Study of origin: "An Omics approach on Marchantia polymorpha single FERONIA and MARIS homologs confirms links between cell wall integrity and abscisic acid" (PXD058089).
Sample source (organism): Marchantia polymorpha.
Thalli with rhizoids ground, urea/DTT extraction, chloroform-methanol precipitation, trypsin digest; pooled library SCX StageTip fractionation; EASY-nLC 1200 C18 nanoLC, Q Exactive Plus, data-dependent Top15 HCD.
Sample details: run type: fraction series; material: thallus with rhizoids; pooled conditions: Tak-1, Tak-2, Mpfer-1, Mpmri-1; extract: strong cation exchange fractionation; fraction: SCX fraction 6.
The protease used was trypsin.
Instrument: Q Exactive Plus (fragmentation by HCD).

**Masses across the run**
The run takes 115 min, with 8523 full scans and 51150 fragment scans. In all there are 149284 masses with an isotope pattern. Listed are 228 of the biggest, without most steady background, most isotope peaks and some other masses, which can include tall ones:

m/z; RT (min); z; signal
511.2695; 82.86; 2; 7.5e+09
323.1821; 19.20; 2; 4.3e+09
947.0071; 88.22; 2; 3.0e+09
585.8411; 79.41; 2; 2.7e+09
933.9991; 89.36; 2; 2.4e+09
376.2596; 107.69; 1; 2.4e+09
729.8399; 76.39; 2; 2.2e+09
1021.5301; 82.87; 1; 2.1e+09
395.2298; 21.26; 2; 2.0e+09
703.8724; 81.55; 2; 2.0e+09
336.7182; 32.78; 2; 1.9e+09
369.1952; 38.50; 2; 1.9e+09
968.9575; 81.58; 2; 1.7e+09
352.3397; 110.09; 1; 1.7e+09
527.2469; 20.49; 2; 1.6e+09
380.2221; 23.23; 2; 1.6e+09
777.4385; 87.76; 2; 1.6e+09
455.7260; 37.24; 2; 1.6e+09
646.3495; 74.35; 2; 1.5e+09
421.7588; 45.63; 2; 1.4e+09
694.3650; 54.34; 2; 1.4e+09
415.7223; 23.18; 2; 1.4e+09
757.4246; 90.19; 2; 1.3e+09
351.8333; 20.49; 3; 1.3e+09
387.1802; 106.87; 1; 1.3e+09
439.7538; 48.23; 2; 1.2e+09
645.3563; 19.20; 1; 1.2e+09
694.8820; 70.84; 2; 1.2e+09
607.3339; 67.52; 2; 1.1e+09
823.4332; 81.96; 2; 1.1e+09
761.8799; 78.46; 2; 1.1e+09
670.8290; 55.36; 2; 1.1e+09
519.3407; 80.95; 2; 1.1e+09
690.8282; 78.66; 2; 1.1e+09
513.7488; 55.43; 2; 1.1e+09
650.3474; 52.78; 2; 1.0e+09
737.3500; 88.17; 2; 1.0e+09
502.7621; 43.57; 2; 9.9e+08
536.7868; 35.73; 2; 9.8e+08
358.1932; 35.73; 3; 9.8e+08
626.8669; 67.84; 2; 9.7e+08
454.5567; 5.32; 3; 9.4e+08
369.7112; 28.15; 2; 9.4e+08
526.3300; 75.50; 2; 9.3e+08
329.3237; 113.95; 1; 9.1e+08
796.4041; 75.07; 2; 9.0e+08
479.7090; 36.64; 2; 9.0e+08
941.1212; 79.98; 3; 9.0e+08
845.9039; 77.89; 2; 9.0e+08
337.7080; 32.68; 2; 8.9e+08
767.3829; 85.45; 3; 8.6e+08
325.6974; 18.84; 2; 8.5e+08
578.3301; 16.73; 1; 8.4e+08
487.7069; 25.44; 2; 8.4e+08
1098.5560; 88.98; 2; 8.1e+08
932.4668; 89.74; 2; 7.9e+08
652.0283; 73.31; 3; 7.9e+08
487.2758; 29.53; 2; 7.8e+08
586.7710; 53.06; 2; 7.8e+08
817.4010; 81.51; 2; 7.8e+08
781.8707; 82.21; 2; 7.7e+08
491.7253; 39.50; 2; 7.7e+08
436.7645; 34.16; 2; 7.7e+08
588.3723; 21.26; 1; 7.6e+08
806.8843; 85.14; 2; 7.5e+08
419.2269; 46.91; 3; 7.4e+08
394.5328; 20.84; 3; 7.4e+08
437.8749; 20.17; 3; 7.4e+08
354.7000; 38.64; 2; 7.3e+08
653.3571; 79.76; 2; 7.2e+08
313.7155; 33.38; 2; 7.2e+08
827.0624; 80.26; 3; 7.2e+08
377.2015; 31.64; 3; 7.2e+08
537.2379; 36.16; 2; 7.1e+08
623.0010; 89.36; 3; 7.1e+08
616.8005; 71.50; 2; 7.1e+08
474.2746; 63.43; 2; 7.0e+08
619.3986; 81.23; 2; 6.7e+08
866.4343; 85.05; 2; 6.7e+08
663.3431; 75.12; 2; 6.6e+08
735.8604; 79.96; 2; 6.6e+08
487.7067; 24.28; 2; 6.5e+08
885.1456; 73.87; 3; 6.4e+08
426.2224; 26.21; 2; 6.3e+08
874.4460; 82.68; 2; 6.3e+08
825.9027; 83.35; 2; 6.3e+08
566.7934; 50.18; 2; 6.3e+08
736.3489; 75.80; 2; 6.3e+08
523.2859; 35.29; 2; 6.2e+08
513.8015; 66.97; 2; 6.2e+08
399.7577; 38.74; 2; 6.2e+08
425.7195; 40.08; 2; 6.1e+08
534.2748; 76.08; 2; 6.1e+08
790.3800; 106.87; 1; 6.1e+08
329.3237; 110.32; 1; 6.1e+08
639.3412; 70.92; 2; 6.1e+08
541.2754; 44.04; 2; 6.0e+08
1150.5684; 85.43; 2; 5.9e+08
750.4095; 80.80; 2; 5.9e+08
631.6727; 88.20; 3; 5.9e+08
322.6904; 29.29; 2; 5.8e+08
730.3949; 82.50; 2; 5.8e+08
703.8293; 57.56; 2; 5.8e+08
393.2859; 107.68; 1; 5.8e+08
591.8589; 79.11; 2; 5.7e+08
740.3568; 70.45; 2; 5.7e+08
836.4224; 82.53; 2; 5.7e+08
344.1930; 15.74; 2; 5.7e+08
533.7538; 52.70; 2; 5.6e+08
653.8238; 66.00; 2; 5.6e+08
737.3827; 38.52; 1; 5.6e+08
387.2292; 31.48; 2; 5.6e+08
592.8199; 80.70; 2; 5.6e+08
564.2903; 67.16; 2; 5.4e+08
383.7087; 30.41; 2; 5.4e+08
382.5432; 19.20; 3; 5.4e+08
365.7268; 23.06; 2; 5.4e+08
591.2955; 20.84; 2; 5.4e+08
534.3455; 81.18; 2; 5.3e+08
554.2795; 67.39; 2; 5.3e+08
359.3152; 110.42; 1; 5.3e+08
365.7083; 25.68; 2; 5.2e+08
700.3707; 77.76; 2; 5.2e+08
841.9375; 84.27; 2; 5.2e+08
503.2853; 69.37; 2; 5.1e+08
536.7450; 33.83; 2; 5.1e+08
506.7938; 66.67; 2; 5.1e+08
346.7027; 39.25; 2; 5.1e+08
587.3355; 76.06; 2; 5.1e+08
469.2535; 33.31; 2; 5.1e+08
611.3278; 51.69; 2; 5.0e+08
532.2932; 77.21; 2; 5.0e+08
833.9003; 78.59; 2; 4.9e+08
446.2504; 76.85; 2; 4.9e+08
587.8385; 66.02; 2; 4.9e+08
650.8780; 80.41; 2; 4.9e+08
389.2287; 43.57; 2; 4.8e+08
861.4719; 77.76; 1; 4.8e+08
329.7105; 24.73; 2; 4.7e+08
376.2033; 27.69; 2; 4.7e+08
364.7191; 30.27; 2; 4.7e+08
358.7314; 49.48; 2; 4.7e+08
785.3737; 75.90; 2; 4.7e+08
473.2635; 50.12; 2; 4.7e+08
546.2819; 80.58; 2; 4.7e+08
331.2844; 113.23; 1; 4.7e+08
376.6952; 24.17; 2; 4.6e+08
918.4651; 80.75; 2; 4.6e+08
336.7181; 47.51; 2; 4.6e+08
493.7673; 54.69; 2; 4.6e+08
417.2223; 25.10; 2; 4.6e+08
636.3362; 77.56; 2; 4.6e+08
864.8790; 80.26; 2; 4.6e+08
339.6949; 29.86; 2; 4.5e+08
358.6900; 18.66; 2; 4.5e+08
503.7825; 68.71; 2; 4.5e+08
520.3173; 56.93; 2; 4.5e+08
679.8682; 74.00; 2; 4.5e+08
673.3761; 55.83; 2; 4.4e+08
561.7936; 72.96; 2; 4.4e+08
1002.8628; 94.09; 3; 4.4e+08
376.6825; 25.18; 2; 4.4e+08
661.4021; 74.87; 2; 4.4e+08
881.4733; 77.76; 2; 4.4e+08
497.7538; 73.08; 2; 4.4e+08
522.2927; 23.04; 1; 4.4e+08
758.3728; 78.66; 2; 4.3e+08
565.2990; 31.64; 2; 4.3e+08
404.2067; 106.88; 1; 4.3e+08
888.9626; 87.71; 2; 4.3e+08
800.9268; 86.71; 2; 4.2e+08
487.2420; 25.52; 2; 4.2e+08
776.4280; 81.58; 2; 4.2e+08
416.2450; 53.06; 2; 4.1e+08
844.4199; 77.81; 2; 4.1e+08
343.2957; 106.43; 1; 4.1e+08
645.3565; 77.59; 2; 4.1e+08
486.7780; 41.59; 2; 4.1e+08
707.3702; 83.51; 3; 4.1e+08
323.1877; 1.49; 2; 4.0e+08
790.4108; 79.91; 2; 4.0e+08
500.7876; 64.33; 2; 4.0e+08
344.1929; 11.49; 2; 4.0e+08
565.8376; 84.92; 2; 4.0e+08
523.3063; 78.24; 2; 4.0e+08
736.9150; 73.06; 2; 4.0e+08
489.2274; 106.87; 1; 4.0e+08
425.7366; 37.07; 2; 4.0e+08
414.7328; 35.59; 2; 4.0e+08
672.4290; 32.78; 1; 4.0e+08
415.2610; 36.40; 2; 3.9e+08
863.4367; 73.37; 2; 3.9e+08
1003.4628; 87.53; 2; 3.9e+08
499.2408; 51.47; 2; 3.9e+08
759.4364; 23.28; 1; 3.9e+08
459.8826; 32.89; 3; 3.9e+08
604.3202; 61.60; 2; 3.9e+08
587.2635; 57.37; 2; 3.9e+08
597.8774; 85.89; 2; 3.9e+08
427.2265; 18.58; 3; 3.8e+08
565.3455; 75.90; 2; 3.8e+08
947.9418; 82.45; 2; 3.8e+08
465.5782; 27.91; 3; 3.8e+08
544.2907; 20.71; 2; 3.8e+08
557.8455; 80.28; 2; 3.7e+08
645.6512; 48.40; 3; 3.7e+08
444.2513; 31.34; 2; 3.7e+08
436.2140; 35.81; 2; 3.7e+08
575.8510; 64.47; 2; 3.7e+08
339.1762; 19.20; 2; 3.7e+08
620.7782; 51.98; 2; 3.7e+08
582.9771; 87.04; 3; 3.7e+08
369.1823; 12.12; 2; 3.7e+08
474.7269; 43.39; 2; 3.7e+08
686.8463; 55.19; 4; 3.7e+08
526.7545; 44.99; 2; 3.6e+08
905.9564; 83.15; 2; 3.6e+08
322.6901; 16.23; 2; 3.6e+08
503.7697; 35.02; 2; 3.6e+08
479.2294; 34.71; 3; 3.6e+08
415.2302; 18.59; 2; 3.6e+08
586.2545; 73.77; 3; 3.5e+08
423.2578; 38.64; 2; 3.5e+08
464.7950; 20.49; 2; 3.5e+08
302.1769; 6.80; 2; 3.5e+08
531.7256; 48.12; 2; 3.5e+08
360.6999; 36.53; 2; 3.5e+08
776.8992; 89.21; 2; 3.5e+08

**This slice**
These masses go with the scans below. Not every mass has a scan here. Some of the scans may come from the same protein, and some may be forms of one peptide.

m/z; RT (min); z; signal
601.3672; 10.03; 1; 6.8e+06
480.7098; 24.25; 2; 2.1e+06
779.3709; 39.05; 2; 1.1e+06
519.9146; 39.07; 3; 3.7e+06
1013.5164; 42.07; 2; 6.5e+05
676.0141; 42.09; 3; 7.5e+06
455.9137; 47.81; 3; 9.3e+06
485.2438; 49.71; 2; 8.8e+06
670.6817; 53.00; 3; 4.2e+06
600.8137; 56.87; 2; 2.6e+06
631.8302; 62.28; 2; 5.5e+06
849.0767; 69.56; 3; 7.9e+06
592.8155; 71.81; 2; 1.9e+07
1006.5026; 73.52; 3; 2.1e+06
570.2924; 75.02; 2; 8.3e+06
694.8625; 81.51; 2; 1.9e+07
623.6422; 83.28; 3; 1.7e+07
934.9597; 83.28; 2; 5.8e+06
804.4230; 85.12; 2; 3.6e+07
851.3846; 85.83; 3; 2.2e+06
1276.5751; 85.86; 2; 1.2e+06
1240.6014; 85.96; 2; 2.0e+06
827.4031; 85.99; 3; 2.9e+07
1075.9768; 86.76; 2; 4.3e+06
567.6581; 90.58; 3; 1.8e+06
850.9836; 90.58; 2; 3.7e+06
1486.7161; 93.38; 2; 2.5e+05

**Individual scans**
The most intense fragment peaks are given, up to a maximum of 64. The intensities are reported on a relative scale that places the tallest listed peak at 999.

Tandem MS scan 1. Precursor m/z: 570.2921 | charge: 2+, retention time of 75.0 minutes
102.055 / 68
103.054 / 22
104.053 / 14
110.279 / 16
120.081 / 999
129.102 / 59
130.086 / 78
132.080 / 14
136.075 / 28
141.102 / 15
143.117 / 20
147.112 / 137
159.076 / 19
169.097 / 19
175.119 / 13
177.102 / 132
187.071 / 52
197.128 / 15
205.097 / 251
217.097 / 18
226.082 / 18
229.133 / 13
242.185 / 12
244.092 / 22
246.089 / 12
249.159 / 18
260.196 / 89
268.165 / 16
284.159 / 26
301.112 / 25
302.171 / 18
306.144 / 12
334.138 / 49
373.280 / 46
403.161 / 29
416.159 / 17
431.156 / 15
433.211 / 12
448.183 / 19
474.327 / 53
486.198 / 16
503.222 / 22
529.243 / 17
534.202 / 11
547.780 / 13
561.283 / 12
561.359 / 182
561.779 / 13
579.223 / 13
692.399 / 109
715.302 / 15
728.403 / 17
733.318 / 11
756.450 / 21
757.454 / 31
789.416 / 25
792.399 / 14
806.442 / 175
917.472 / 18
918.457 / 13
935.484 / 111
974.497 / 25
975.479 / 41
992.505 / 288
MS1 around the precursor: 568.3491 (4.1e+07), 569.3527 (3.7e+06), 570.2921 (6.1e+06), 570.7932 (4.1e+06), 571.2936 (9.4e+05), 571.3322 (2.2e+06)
Leading candidate: FGENMSTLLK [very strong]
From: Chalcone-flavonone isomerase family protein (Mp_6g05290, A0AAF6BNR7)
Identified fragments:
mz,ion
102.055,imm. E
104.053,imm. M
120.081,imm. F
129.102,y1-H2O
130.086,y1-NH3
147.112,y1
159.076,internal-GE-CO
177.102,a2
187.071,internal-GE
205.097,b2
226.082,internal-EN-H2O
242.185,y2-H2O
244.092,internal-EN
246.089,internal-NM
260.196,y2
284.159,internal-STL-H2O
301.112,internal-GEN
302.171,internal-STL
306.144,a3
334.138,b3
373.280,y3
431.156,b4-NH3
433.211,internal-MSTL
448.183,b4
474.327,y4
561.283,p-H2O^2
561.359,y5
561.779,p-NH3^2
579.223,b5
692.399,y6
789.416,y7-NH3
806.442,y7
917.472,y8-H2O
918.457,y8-NH3
935.484,y8
974.497,y9-H2O
992.505,y9

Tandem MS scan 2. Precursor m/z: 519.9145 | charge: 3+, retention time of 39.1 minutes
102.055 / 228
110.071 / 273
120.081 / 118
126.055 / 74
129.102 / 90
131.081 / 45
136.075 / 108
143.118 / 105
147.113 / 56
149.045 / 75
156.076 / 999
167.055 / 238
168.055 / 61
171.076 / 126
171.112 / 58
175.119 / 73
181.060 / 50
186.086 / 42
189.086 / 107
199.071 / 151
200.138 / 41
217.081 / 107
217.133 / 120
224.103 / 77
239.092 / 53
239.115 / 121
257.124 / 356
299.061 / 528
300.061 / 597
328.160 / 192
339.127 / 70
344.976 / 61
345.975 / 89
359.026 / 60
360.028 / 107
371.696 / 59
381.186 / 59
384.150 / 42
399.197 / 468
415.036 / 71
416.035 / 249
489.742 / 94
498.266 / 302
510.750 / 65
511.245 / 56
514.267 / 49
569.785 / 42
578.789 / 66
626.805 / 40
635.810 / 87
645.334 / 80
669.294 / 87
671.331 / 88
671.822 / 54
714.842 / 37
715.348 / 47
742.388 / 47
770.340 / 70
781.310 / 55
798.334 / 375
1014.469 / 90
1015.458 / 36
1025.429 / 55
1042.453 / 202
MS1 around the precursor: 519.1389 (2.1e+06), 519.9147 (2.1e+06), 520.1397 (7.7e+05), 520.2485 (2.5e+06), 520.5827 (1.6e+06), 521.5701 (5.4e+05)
Leading candidate: ESANEREPFVAATH [very strong]
From: Purple acid phosphatase (Mp_7g10860, A0AAF6BY87)
Identified fragments:
mz,ion
102.055,a1
110.071,imm. H
120.081,imm. F
143.118,internal-VA-CO
156.076,y1
171.112,internal-VA
186.086,internal-AN
189.086,a2
199.071,b2-H2O
217.081,b2
239.115,y2-H2O
257.124,y2
328.160,y3
371.696,y7^2
381.186,y4-H2O
384.150,b4-H2O
399.197,y4
498.266,y5
514.267,y9^2
569.785,y10-H2O^2
578.789,y10^2
626.805,y11-H2O^2
635.810,y11^2
645.334,y6
669.294,b6-H2O
671.331,y12^2
714.842,y13^2
715.348,y13^2 M+1
742.388,y7
798.334,b7-H2O
1042.453,b9-H2O

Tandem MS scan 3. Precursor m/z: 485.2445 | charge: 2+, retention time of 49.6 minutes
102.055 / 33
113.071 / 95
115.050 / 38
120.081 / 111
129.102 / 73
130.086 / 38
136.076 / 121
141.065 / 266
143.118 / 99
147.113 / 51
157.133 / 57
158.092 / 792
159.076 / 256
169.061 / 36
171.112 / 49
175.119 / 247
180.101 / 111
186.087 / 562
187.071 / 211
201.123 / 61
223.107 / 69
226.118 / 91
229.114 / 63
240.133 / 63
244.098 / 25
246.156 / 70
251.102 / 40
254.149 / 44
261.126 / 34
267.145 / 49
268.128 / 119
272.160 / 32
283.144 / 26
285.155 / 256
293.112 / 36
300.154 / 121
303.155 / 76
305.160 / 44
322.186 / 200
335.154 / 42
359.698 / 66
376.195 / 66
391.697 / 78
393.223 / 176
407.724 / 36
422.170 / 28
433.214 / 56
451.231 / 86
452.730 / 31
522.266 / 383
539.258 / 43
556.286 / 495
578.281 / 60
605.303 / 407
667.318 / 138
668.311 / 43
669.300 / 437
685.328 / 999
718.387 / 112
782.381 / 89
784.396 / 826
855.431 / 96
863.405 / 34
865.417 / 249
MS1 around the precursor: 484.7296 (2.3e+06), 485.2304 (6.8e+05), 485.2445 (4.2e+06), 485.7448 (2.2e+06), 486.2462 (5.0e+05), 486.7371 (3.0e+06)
Leading candidate: NAVEYFAR [very strong]
From: Purple acid phosphatase (Mp_7g10860, A0AAF6BY87)
Identified fragments:
mz,ion
102.055,imm. E
120.081,imm. F
136.076,imm. Y
143.118,internal-AV-CO
158.092,a2
169.061,b2-NH3
171.112,internal-AV
175.119,y1
186.087,b2
246.156,y2
267.145,b3-H2O
268.128,b3-NH3
285.155,b3
293.112,internal-EY
300.154,internal-AVE
376.195,y3-NH3
393.223,y3
539.258,y4-NH3
556.286,y4
667.318,y5-H2O
685.328,y5
784.396,y6
855.431,y7

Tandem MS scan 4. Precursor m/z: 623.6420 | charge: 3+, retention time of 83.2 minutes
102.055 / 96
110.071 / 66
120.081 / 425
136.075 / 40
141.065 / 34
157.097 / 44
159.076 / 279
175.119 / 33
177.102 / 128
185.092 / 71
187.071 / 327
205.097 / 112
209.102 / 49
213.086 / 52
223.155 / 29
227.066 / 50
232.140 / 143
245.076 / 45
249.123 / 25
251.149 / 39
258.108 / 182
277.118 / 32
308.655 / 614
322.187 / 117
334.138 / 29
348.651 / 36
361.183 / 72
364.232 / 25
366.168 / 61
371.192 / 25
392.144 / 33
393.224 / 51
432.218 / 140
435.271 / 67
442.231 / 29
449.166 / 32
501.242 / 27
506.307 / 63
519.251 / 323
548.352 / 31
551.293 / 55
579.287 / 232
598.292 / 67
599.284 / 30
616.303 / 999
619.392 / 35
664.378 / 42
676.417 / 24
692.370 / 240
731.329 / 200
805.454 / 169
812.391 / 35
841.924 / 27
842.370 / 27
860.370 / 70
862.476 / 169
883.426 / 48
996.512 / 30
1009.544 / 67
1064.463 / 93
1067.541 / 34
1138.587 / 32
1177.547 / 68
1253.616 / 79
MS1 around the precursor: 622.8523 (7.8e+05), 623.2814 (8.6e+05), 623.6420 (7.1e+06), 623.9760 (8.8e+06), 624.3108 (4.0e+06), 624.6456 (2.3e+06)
Leading candidate: DAALAHIIGFEDPSAEGR [very strong]
From: NAD-dependent epimerase/dehydratase domain-containing protein (AXG93_2772s1030, A0A176WGH7)
Identified fragments:
mz,ion
102.055,imm. E
110.071,imm. H
120.081,imm. F
157.097,internal-PS-CO
159.076,a2
175.119,y1
177.102,internal-GF-CO
185.092,internal-PS
187.071,b2
205.097,internal-GF
209.102,internal-AH
213.086,internal-DP
223.155,internal-HI-CO
227.066,internal-ED-H2O
232.140,y2
245.076,internal-ED
249.123,internal-FE-CO
251.149,internal-HI
258.108,b3
277.118,internal-FE
308.655,y6^2
322.187,internal-LAH
334.138,internal-GFE
361.183,y3
364.232,internal-HII
366.168,y7^2
371.192,b4
392.144,internal-FED
393.224,internal-ALAH
432.218,y4
435.271,internal-LAHI
442.231,b5
449.166,internal-GFED
501.242,y5-H2O
519.251,y5
551.293,a6
579.287,b6
598.292,y6-H2O
616.303,y6
664.378,a7
692.370,b7
731.329,y7
805.454,b8
841.924,y16^2
842.370,y8-H2O
860.370,y8
862.476,b9
1009.544,b10
1064.463,y10
1138.587,b11
1177.547,y11
1253.616,b12

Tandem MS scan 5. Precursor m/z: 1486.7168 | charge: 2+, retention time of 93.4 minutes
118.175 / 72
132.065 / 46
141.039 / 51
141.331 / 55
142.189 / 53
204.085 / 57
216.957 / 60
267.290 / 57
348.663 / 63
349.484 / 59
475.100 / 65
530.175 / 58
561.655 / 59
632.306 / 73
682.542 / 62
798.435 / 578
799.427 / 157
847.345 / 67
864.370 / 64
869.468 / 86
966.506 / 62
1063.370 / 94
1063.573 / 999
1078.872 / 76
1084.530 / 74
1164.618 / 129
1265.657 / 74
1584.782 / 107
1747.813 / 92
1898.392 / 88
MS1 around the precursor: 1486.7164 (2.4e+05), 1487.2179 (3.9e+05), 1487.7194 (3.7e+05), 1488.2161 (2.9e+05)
Leading candidate: IGSSNEEFLTFYGDFTTPPAPGPDTAIK [strong]
From: Purple acid phosphatase (Mp_7g10860, A0AAF6BY87)
Identified fragments:
mz,ion
798.435,y8
847.345,b8-NH3
864.370,b8
869.468,y9
1063.573,y11
1164.618,y12
1265.657,y13
1584.782,y16

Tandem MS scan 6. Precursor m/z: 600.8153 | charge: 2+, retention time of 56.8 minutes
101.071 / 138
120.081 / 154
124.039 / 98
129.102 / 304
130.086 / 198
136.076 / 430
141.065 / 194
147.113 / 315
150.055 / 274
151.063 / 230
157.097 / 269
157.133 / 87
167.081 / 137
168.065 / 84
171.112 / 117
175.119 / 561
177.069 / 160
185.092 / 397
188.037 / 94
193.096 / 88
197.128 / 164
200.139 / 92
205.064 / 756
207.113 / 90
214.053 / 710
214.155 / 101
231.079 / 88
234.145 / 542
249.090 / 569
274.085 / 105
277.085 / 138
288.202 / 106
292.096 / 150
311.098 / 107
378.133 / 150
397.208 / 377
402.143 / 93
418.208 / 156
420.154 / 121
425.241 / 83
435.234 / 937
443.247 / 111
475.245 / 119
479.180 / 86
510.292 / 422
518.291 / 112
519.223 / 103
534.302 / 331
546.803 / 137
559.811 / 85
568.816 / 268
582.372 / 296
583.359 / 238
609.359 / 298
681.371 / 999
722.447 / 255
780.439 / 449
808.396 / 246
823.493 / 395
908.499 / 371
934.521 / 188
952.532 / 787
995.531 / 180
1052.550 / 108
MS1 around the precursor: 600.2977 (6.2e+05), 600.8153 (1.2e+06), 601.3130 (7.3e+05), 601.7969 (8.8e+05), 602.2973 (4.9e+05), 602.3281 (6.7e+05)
Leading candidate: TM(ox)ETLVLYSK [very strong]
From: Purple acid phosphatase (Mp_7g10860, A0AAF6BY87)
Identified fragments:
mz,ion
129.102,y1-H2O
130.086,y1-NH3
136.076,imm. Y
147.113,y1
185.092,b2-CH4SO
231.079,b2-H2O
234.145,y2
249.090,b2
378.133,b3
397.208,y3
443.247,internal-ETLV
479.180,b4
510.292,y4
568.816,p-CH4SO^2
609.359,y5
722.447,y6
823.493,y7
934.521,y8-H2O
952.532,y8
Further peaks fit a co-eluting peptide: M(ox)GSQVFVPYR (2+, m/z 600.30): y1 175.119, b2 205.064, b3 292.096, b4 420.154, y3 435.234, b5 519.223, y4 534.302, y5 681.371, y6 780.439, y7 908.499, y8 995.531, y9 1052.550

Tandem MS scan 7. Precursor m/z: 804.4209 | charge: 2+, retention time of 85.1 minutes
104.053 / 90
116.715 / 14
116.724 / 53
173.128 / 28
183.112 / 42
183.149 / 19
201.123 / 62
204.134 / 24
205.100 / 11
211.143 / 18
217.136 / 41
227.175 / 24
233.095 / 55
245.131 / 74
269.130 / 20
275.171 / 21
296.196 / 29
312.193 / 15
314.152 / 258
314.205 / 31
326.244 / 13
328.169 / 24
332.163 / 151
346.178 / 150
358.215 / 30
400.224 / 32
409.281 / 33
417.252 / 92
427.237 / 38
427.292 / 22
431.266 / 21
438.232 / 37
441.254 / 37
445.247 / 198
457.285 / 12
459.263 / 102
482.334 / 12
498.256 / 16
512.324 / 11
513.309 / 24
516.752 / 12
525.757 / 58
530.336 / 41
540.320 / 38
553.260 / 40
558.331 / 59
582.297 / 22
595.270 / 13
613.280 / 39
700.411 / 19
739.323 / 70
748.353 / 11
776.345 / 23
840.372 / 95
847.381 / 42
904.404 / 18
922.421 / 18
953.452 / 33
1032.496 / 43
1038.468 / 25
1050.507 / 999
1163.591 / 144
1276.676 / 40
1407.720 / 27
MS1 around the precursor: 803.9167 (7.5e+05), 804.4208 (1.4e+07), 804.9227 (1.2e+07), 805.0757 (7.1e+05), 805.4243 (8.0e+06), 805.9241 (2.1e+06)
Leading candidate: VTMLLPLTGEDYAGK [very strong]
From: Chalcone-flavonone isomerase family protein (Mp_6g05290, A0AAF6BNR7)
Identified fragments:
mz,ion
104.053,imm. M
173.128,a2
183.112,b2-H2O
183.149,internal-LP-CO
201.123,b2
204.134,y2
205.100,internal-TM-CO
211.143,internal-LP
217.136,internal-ML-CO
227.175,internal-LL
233.095,internal-TM
245.131,internal-ML
275.171,y3
312.193,internal-PLT
314.152,b3-H2O
328.169,internal-TML-H2O
332.163,b3
346.178,internal-TML
358.215,internal-MLL
417.252,a4
427.237,b4-H2O
438.232,y4
445.247,b4
459.263,internal-TMLL
498.256,internal-PLTGE
516.752,y10-H2O^2
525.757,y10^2
530.336,a5
540.320,b5-H2O
553.260,y5
558.331,b5
582.297,y11^2
613.280,internal-PLTGED
739.323,y7
840.372,y8
953.452,y9
1032.496,y10-H2O
1050.507,y10
1163.591,y11
1276.676,y12
1407.720,y13

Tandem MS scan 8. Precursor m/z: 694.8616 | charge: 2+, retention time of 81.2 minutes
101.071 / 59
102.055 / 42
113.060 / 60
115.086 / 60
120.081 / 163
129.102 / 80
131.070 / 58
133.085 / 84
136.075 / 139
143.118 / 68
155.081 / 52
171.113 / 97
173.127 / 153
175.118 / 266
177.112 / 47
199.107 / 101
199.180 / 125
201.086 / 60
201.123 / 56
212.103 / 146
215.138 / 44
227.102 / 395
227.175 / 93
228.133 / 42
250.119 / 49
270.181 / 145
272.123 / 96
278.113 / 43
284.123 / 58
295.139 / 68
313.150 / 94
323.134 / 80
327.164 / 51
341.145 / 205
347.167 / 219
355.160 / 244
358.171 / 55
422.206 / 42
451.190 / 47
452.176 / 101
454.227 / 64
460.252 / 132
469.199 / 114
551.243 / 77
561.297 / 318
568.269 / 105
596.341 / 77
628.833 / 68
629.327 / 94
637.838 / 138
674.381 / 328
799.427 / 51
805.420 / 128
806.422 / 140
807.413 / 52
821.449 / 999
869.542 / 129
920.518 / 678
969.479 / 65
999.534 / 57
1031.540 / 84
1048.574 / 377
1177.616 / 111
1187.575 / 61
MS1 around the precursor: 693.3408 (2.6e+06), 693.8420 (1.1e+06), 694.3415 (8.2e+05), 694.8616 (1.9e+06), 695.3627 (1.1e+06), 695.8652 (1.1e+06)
Leading candidate: GGPEQVFLTIGDR [very strong]
From: Purple acid phosphatase (Mp_7g10860, A0AAF6BY87)
Identified fragments:
mz,ion
101.071,imm. Q
102.055,imm. E
120.081,imm. F
143.118,internal-IG-CO
155.081,internal-GP
171.113,internal-IG
175.118,y1
199.107,internal-PE-CO
212.103,b3
215.138,internal-LT
227.102,internal-PE
228.133,internal-QV
284.123,internal-GPE
313.150,a4
323.134,b4-H2O
341.145,b4
347.167,y3
355.160,internal-PEQ
451.190,b5-H2O
452.176,b5-NH3
454.227,internal-PEQV
460.252,y4
469.199,b5
551.243,b6-NH3
561.297,y5
568.269,b6
628.833,y11-H2O^2
629.327,y11-NH3^2
637.838,y11^2
674.381,y6
821.449,y7
920.518,y8
1031.540,y9-NH3
1048.574,y9
1177.616,y10

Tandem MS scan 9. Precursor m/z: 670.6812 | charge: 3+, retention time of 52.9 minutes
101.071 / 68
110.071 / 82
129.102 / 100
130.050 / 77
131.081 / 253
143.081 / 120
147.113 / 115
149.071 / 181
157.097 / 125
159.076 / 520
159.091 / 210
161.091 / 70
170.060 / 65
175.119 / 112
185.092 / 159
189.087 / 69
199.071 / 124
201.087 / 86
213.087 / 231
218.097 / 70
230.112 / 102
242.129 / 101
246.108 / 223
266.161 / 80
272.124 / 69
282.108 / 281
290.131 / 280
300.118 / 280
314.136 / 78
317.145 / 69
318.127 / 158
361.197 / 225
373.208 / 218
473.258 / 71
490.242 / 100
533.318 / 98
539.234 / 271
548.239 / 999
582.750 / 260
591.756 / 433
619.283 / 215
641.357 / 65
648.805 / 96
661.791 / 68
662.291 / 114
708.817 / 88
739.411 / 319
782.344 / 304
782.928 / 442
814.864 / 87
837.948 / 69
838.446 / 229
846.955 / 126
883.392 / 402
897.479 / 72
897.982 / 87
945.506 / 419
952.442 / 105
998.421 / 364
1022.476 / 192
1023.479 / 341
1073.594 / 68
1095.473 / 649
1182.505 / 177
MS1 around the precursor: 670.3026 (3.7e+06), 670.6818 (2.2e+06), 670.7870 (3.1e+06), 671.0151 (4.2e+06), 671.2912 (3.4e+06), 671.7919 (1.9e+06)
Leading candidate: (ac)-SSTQSPVAHKPTIMEQVK [very strong]
From: Uncharacterized protein (AXG93_1838s1200, A0A176WF20)
Identified fragments:
mz,ion
101.071,imm. Q
110.071,imm. H
129.102,y1-H2O
130.050,b1
147.113,y1
189.087,a2
199.071,b2-H2O
290.131,a3
300.118,b3-H2O
317.145,internal-STQ
318.127,b3
473.258,y8^2
533.318,internal-PVAHK
641.357,y11^2
739.411,y13^2
782.928,y14^2
837.948,y15-H2O^2
838.446,y15-NH3^2
846.955,y15^2
897.479,y16^2
897.982,y16^2 M+1
945.506,y8
1073.594,y9

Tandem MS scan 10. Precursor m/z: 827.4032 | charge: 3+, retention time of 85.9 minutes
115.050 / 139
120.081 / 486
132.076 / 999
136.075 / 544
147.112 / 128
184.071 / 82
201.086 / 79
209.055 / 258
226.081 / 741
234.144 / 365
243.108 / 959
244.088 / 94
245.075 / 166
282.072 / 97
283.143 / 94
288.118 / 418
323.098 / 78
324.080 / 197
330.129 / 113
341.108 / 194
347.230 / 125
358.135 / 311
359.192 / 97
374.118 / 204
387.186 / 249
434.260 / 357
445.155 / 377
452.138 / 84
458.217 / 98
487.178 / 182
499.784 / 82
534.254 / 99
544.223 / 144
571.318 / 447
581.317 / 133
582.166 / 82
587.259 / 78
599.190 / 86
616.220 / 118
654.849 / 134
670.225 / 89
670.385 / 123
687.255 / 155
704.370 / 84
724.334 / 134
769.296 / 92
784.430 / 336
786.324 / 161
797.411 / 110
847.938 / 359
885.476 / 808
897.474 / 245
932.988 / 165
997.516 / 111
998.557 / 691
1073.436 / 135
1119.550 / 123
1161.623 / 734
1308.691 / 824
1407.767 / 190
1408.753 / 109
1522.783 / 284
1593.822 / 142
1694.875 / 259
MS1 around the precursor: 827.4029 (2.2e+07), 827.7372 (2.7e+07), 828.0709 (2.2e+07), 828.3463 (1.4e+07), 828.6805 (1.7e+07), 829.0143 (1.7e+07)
Leading candidate: NQDEEAVTADVFYLTNVHSISK [very strong]
From: Purple acid phosphatase (Mp_7g10860, A0AAF6BY87)
Identified fragments:
mz,ion
120.081,imm. F
136.075,imm. Y
147.112,y1
201.086,internal-EA
226.081,b2-NH3
234.144,y2
243.108,b2
245.075,internal-DE
288.118,internal-TAD
330.129,internal-EEA
341.108,b3-NH3
347.230,y3
358.135,b3
374.118,internal-DEE
387.186,internal-VTAD
434.260,y4
445.155,internal-DEEA
487.178,b4
499.784,y9^2
571.318,y5
581.317,y10^2
599.190,b5-NH3
616.220,b5
654.849,y11^2
670.225,b6-NH3
670.385,y6
687.255,b6
769.296,b7-NH3
784.430,y7
786.324,b7
797.411,y14^2
847.938,y15^2
885.476,y8
897.474,y16^2
932.988,y17^2
997.516,y18^2
998.557,y9
1073.436,b10
1119.550,y20^2
1161.623,y10
1308.691,y11
1407.767,y12
1522.783,y13
1593.822,y14
1694.875,y15

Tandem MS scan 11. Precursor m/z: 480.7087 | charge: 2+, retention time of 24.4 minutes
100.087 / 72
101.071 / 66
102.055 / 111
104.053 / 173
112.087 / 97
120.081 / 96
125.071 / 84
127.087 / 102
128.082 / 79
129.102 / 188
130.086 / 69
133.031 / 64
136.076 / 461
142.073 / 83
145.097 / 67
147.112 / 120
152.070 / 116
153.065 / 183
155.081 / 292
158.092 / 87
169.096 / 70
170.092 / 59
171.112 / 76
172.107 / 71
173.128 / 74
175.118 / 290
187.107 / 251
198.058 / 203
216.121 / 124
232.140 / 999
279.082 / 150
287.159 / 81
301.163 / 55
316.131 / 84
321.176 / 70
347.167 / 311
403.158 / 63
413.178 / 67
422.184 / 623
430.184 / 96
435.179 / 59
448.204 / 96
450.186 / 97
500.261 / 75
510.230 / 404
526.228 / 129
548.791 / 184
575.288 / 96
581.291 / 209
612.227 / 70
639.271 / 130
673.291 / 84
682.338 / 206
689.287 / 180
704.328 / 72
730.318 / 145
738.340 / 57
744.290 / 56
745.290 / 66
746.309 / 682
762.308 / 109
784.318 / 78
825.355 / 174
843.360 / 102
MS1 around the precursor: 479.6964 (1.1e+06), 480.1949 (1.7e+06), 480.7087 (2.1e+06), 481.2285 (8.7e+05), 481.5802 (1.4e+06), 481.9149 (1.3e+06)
Leading candidate: MM(ox)TPYSSK [weak]; else M(ox)MTPYSSK [weak]
From: Purple acid phosphatase (Mp_7g10860, A0AAF6BY87)
Identified fragments (top candidate):
mz,ion
104.053,imm. M
129.102,y1-H2O
130.086,y1-NH3
136.076,imm. Y
147.112,y1
279.082,b2
316.131,b3-CH4SO
321.176,y3
581.291,y5
682.338,y6

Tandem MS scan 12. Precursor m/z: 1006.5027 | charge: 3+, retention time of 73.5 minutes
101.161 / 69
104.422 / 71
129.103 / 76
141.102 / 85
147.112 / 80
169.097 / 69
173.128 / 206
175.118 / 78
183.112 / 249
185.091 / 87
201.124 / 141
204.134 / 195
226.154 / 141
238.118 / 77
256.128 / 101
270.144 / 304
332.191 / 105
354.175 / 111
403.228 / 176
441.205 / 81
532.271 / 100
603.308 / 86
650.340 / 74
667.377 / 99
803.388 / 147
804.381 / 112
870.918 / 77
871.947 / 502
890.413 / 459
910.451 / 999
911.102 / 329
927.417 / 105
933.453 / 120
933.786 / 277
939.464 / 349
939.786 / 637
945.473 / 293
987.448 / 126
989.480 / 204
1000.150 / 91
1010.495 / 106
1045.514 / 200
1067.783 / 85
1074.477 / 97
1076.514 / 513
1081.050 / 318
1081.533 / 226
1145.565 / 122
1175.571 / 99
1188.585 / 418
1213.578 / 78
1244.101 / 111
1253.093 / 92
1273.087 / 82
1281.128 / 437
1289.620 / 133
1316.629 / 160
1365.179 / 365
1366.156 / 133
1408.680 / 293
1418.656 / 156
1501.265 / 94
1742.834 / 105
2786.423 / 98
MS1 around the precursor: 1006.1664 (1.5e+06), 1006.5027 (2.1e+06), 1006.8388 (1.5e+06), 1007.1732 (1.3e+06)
Leading candidate: VTSPAGQSQAAEFPKVENVSVSAEAEAQGK picked at isotope +1 [very strong]
From: Chalcone-flavonone isomerase family protein (Mp_6g05290, A0AAF6BNR7)
Identified fragments:
mz,ion
129.103,y1-H2O
141.102,internal-PA-CO
147.112,y1
169.097,internal-PA
173.128,a2
183.112,b2-H2O
185.091,internal-SP
201.124,b2
204.134,y2
226.154,internal-PK
238.118,internal-SPA-H2O
256.128,internal-SPA
270.144,b3-H2O
332.191,y3
354.175,internal-PAGQ
403.228,y4
441.205,internal-PAGQS
532.271,y5
603.308,y6
667.377,internal-PKVENV
803.388,y8
871.947,y17^2
890.413,y9
910.451,y27^3
945.473,y18^2
989.480,y10
1000.150,p-H2O^3
1045.514,y20^2
1076.514,y11
1081.050,y21^2
1175.571,y12
1188.585,y23^2
1244.101,y24-NH3^2
1281.128,y25^2
1289.620,y13
1316.629,y26^2
1365.179,y27^2
1408.680,y28^2
1418.656,y14

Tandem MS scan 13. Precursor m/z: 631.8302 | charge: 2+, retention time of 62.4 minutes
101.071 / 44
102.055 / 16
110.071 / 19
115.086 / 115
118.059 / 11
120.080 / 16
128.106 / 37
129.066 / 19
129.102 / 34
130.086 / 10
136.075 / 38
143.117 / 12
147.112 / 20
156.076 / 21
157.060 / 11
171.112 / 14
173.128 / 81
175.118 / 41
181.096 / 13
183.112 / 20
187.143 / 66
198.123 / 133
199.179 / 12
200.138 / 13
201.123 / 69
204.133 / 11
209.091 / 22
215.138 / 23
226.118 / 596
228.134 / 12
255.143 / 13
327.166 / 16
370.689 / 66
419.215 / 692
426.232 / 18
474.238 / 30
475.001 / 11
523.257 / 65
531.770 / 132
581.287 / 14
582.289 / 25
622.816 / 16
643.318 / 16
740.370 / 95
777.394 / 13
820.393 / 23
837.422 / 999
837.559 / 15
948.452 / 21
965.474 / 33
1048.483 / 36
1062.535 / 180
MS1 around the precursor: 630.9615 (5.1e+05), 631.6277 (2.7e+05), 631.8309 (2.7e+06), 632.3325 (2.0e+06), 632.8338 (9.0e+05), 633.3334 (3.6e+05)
Leading candidate: VTPQPPYSAFR [very strong]
From: Purple acid phosphatase (Mp_7g10860, A0AAF6BY87)
Identified fragments:
mz,ion
101.071,imm. Q
120.080,imm. F
136.075,imm. Y
173.128,a2
175.118,y1
183.112,b2-H2O
198.123,internal-PQ-CO
201.123,b2
226.118,internal-PQ
327.166,internal-TPQ
370.689,y6^2
419.215,y7^2
426.232,b4
474.238,y8-H2O^2
523.257,y9-NH3^2
531.770,y9^2
582.289,y10^2
622.816,p-H2O^2
643.318,y5
740.370,y6
820.393,y7-NH3
837.422,y7
948.452,y8-NH3
965.474,y8
1062.535,y9

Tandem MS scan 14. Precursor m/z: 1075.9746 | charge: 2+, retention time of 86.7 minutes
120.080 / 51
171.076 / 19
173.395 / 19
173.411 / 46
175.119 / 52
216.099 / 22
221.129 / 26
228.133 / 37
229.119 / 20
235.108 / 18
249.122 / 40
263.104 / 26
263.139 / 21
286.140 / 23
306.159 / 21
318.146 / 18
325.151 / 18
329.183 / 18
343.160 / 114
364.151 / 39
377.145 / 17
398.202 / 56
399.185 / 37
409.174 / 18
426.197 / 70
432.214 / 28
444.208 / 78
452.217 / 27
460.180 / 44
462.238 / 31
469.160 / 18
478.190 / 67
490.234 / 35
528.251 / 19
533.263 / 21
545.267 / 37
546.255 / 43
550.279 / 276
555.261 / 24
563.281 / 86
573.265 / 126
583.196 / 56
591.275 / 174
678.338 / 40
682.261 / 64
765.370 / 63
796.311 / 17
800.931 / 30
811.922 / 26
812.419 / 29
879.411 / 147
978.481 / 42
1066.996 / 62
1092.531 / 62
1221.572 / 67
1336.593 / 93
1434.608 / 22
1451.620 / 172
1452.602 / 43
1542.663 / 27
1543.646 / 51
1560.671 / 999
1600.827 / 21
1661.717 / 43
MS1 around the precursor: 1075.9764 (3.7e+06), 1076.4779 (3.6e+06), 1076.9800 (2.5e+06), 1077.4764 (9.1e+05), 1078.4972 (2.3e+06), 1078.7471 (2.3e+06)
Leading candidate: no reliable match

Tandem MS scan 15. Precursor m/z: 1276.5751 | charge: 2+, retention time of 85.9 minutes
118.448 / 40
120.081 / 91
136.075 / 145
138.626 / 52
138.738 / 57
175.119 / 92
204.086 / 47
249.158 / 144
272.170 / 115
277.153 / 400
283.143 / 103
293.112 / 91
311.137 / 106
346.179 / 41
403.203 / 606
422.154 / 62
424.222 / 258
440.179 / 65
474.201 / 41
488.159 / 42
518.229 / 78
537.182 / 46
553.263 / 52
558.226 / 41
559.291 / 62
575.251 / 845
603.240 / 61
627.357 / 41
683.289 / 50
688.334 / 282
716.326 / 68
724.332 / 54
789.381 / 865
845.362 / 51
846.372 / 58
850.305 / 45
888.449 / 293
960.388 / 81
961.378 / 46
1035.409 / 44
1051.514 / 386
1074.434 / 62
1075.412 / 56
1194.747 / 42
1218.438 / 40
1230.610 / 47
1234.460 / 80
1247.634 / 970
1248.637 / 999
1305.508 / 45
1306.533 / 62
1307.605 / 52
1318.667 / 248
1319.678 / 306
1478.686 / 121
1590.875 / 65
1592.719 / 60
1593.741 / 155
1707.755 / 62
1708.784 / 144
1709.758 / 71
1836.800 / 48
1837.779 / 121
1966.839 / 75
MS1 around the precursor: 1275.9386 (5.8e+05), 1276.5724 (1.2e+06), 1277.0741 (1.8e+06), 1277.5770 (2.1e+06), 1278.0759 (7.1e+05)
Leading candidate: LYFYEEDNC(cam)APVYVTIGDGGNR [very strong]
From: Purple acid phosphatase (Mp_7g10860, A0AAF6BY87)
Identified fragments:
mz,ion
120.081,imm. F
136.075,imm. Y
175.119,y1
249.158,a2
277.153,b2
283.143,internal-YF-CO
293.112,internal-YE
311.137,internal-YF
346.179,y3
403.203,y4
422.154,internal-YEE
424.222,b3
440.179,internal-FYE
474.201,internal-YFY
488.159,internal-EEDN
518.229,y5
537.182,internal-YEED
558.226,y6-NH3
575.251,y6
603.240,internal-YFYE
688.334,y7
716.326,b5
789.381,y8
845.362,b6
888.449,y9
960.388,b7
1051.514,y10
1074.434,b8
1230.610,y12-NH3
1234.460,b9
1247.634,y12
1248.637,y12 M+1
1305.508,b10
1318.667,y13
1319.678,y13 M+1
1478.686,y14
1592.719,y15
1707.755,y16
1836.800,y17

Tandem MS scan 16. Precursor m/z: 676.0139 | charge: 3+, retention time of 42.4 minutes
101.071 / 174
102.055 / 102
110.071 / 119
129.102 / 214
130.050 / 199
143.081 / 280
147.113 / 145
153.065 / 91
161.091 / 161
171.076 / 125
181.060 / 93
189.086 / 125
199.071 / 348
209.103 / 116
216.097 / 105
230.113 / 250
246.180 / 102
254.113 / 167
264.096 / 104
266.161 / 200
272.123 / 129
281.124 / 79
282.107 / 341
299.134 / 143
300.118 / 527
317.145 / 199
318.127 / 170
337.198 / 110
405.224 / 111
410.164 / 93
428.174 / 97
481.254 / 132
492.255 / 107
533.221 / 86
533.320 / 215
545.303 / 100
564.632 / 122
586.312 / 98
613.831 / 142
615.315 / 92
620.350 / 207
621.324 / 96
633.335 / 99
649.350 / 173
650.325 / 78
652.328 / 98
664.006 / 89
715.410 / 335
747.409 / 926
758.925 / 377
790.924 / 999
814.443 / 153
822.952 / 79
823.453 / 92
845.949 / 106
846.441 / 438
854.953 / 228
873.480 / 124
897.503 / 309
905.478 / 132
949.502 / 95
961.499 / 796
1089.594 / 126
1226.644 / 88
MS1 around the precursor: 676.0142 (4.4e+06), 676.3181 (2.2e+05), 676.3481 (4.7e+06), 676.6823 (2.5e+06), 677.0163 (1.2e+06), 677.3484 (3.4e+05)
Against scan 9, this peptide measures about 16.00 Da heavier. Recurring here: scan 9's b1, b3 and y1. Shifted by that mass, divided by the ion's charge: that scan's y8 to 961.499, y8^2 to 481.254, y9 to 1089.594, y11^2 to 649.350, y13^2 to 747.409.
Leading candidate: (ac)-SSTQSPVAHKPTIM(ox)EQVK [very strong]
From: Uncharacterized protein (AXG93_1838s1200, A0A176WF20)
Identified fragments:
mz,ion
101.071,imm. Q
102.055,a1
110.071,imm. H
129.102,y1-H2O
130.050,b1
147.113,y1
189.086,a2
199.071,b2-H2O
209.103,internal-AH
216.097,internal-QS
230.113,internal-TQ
246.180,y2
266.161,internal-HK
299.134,internal-STQ-H2O
300.118,b3-H2O
317.145,internal-STQ
318.127,b3
337.198,internal-AHK
405.224,internal-PVAH
428.174,b4-H2O
481.254,y8^2
533.221,b5
533.320,internal-PVAHK
545.303,y9^2
613.831,y10^2
649.350,y11^2
715.410,y13-CH4SO^2
747.409,y13^2
758.925,y14-CH4SO^2
790.924,y14^2
822.952,y15-CH4SO^2
823.453,y15-CH4SO^2 M+1
845.949,y15-H2O^2
846.441,y7-H2O
854.953,y15^2
873.480,y16-CH4SO^2
897.503,y8-CH4SO
905.478,y16^2
961.499,y8
1089.594,y9
1226.644,y10

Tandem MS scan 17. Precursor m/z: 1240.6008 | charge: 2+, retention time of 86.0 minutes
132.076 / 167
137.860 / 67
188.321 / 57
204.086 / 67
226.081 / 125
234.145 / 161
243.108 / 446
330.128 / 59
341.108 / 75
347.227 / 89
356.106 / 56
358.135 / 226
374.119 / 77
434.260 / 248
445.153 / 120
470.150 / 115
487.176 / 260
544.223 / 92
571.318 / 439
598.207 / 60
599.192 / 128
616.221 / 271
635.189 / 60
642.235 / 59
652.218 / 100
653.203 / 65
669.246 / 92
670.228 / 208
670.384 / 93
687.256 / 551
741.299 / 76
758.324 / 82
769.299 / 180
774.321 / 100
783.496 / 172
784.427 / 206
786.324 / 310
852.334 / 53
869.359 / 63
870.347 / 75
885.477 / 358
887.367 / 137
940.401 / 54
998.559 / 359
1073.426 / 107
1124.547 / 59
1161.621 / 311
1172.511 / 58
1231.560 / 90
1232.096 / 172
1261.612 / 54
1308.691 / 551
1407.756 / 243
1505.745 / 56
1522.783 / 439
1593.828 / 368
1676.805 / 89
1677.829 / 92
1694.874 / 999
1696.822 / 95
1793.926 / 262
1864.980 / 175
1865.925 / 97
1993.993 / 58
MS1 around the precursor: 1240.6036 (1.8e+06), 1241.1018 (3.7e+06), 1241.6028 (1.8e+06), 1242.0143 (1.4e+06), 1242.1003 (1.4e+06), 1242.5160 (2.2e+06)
Same neutral mass as scan 10, at another charge and at about the same time. Shared peaks include scan 10's y8, y9, y10, y11, y12, y13, y14 and y15.
Leading candidate: NQDEEAVTADVFYLTNVHSISK [very strong]
From: Purple acid phosphatase (Mp_7g10860, A0AAF6BY87)
Identified fragments:
mz,ion
226.081,b2-NH3
234.145,y2
243.108,b2
330.128,internal-EEA
341.108,b3-NH3
347.227,y3
356.106,internal-DEE-H2O
358.135,b3
374.119,internal-DEE
434.260,y4
445.153,internal-DEEA
470.150,b4-NH3
487.176,b4
571.318,y5
598.207,b5-H2O
599.192,b5-NH3
616.221,b5
669.246,b6-H2O
670.228,b6-NH3
670.384,y6
687.256,b6
758.324,a7
769.299,b7-NH3
784.427,y7
786.324,b7
869.359,b8-H2O
870.347,b8-NH3
885.477,y8
887.367,b8
940.401,b9-H2O
998.559,y9
1073.426,b10
1161.621,y10
1172.511,b11
1232.096,p-NH3^2
1308.691,y11
1407.756,y12
1505.745,y13-NH3
1522.783,y13
1593.828,y14
1677.829,y15-NH3
1694.874,y15
1793.926,y16
1864.980,y17
1993.993,y18

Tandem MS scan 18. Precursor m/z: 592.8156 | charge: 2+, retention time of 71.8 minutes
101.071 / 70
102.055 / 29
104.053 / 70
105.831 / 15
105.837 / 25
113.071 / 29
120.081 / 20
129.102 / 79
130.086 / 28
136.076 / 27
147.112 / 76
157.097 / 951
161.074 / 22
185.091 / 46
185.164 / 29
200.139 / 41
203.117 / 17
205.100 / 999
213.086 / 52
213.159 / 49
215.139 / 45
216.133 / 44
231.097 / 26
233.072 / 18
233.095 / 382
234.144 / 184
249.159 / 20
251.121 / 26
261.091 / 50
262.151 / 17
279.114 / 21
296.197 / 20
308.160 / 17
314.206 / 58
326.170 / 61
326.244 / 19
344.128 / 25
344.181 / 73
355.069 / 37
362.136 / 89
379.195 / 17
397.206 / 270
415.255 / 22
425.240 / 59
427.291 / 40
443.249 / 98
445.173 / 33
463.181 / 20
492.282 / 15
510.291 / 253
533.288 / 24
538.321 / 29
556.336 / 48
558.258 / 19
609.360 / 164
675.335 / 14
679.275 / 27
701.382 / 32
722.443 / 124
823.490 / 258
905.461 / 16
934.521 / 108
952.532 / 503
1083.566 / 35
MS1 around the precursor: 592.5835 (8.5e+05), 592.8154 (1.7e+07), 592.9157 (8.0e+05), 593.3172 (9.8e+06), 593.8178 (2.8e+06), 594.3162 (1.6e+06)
Against scan 6, the neutral mass is about 16.00 Da lighter. Recurring here: scan 6's y1, y2, y3, y4, y5, y6, y7 and y8. Shifted by that mass: that scan's b2 to 233.095, b3 to 362.136, b4 to 463.181.
Leading candidate: TMETLVLYSK [very strong]
From: Purple acid phosphatase (Mp_7g10860, A0AAF6BY87)
Identified fragments:
mz,ion
102.055,imm. E
104.053,imm. M
129.102,y1-H2O
130.086,y1-NH3
136.076,imm. Y
147.112,y1
185.164,internal-LV-CO
205.100,a2
213.086,internal-ET-H2O
213.159,internal-LV
215.139,internal-TL
216.133,y2-H2O
231.097,internal-ET
233.095,b2
234.144,y2
261.091,internal-ME
296.197,internal-TLV-H2O
314.206,internal-TLV
326.170,internal-ETL-H2O
326.244,internal-LVL
344.128,b3-H2O
344.181,internal-ETL
362.136,b3
379.195,y3-H2O
397.206,y3
427.291,internal-TLVL
443.249,internal-ETLV
445.173,b4-H2O
463.181,b4
492.282,y4-H2O
510.291,y4
533.288,y9-H2O^2
558.258,b5-H2O
609.360,y5
675.335,b6
722.443,y6
823.490,y7
934.521,y8-H2O
952.532,y8
1083.566,y9

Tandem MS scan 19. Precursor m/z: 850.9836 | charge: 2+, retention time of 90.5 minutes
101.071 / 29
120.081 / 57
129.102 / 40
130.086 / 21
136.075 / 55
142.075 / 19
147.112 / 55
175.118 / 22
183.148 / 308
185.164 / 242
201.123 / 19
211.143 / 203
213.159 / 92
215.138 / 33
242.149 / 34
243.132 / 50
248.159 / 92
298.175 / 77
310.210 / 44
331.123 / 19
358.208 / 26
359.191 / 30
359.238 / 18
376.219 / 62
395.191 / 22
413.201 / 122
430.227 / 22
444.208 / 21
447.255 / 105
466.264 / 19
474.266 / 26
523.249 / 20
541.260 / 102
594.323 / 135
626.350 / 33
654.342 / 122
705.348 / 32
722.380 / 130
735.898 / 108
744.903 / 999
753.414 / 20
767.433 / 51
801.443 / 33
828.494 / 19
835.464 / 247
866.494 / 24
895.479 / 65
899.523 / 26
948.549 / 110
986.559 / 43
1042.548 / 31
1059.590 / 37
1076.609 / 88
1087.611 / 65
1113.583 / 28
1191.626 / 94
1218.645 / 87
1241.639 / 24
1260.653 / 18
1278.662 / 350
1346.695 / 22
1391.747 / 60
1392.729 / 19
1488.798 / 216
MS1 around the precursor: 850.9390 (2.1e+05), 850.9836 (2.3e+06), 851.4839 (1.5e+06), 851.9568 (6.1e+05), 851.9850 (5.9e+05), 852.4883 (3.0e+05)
Leading candidate: VIPLSDQILQFAQTK [very strong]
From: GDSL esterase/lipase (AXG93_3902s1080, A0A176WCY0)
Identified fragments:
mz,ion
101.071,imm. Q
120.081,imm. F
129.102,y1-H2O
130.086,y1-NH3
147.112,y1
183.148,internal-IP-CO
185.164,a2
201.123,internal-LS
211.143,internal-IP
213.159,b2
242.149,internal-QI
248.159,y2
298.175,internal-PLS
310.210,b3
331.123,internal-SDQ
358.208,y3-H2O
359.191,y3-NH3
376.219,y3
413.201,internal-PLSD
430.227,y4-NH3
444.208,internal-LSDQ
447.255,y4
466.264,y8-NH3^2
541.260,internal-PLSDQ
594.323,y5
654.342,internal-PLSDQI
705.348,y6-NH3
722.380,y6
735.898,y13-H2O^2
744.903,y13^2
753.414,b7
801.443,y14^2
835.464,y7
866.494,b8
948.549,y8
1076.609,y9
1191.626,y10
1260.653,y11-H2O
1278.662,y11
1391.747,y12
1488.798,y13

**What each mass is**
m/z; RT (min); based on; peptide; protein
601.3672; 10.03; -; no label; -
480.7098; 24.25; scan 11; MM(ox)TPYSSK (site uncertain); Purple acid phosphatase (A0AAF6BY87)
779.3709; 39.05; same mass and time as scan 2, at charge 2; ESANEREPFVAATH; Purple acid phosphatase (A0AAF6BY87)
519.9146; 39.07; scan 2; ESANEREPFVAATH; Purple acid phosphatase (A0AAF6BY87)
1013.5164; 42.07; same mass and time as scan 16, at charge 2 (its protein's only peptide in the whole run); (ac)-SSTQSPVAHKPTIM(ox)EQVK; Uncharacterized protein (A0A176WF20) (rests on one peptide)
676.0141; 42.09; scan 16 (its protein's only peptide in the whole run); (ac)-SSTQSPVAHKPTIM(ox)EQVK; Uncharacterized protein (A0A176WF20) (rests on one peptide)
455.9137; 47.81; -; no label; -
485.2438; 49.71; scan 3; NAVEYFAR; Purple acid phosphatase (A0AAF6BY87)
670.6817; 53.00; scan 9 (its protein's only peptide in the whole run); (ac)-SSTQSPVAHKPTIMEQVK; Uncharacterized protein (A0A176WF20) (rests on one peptide)
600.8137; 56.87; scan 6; TM(ox)ETLVLYSK; Purple acid phosphatase (A0AAF6BY87)
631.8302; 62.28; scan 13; VTPQPPYSAFR; Purple acid phosphatase (A0AAF6BY87)
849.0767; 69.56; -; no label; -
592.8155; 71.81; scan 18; TMETLVLYSK; Purple acid phosphatase (A0AAF6BY87)
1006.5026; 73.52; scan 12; VTSPAGQSQAAEFPKVENVSVSAEAEAQGK picked at isotope +1; Chalcone-flavonone isomerase family protein (A0AAF6BNR7)
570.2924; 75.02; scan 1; FGENMSTLLK; Chalcone-flavonone isomerase family protein (A0AAF6BNR7)
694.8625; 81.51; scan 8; GGPEQVFLTIGDR; Purple acid phosphatase (A0AAF6BY87)
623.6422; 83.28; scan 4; DAALAHIIGFEDPSAEGR; NAD-dependent epimerase/dehydratase domain-containing protein (A0A176WGH7)
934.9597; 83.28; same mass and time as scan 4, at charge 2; DAALAHIIGFEDPSAEGR; NAD-dependent epimerase/dehydratase domain-containing protein (A0A176WGH7)
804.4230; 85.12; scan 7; VTMLLPLTGEDYAGK; Chalcone-flavonone isomerase family protein (A0AAF6BNR7)
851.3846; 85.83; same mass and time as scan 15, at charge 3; LYFYEEDNC(cam)APVYVTIGDGGNR; Purple acid phosphatase (A0AAF6BY87)
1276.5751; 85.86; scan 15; LYFYEEDNC(cam)APVYVTIGDGGNR; Purple acid phosphatase (A0AAF6BY87)
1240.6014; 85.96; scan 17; NQDEEAVTADVFYLTNVHSISK; Purple acid phosphatase (A0AAF6BY87)
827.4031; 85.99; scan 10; NQDEEAVTADVFYLTNVHSISK; Purple acid phosphatase (A0AAF6BY87)
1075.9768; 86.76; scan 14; no label; -
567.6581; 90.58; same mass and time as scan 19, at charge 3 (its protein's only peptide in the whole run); VIPLSDQILQFAQTK; GDSL esterase/lipase (A0A176WCY0) (rests on one peptide)
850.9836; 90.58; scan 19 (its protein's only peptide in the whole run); VIPLSDQILQFAQTK; GDSL esterase/lipase (A0A176WCY0) (rests on one peptide)
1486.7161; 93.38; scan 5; IGSSNEEFLTFYGDFTTPPAPGPDTAIK; Purple acid phosphatase (A0AAF6BY87)

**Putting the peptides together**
- Scans 1, 7 and 12: 3 peptides of Chalcone-flavonone isomerase family protein (Mp_6g05290, A0AAF6BNR7). These scans cover residues 8-37, 146-160 and 255-264 of its 279 residues.
- Scans 2, 3, 5, 6, 8, 10, 11, 13, 15, 17 and 18: 9 peptides of Purple acid phosphatase (Mp_7g10860, A0AAF6BY87). These scans cover residues 62-74, 88-97, 142-169, 219-226, 242-255, 339-346, 367-388, 397-407 and 431-452 of its 486 residues.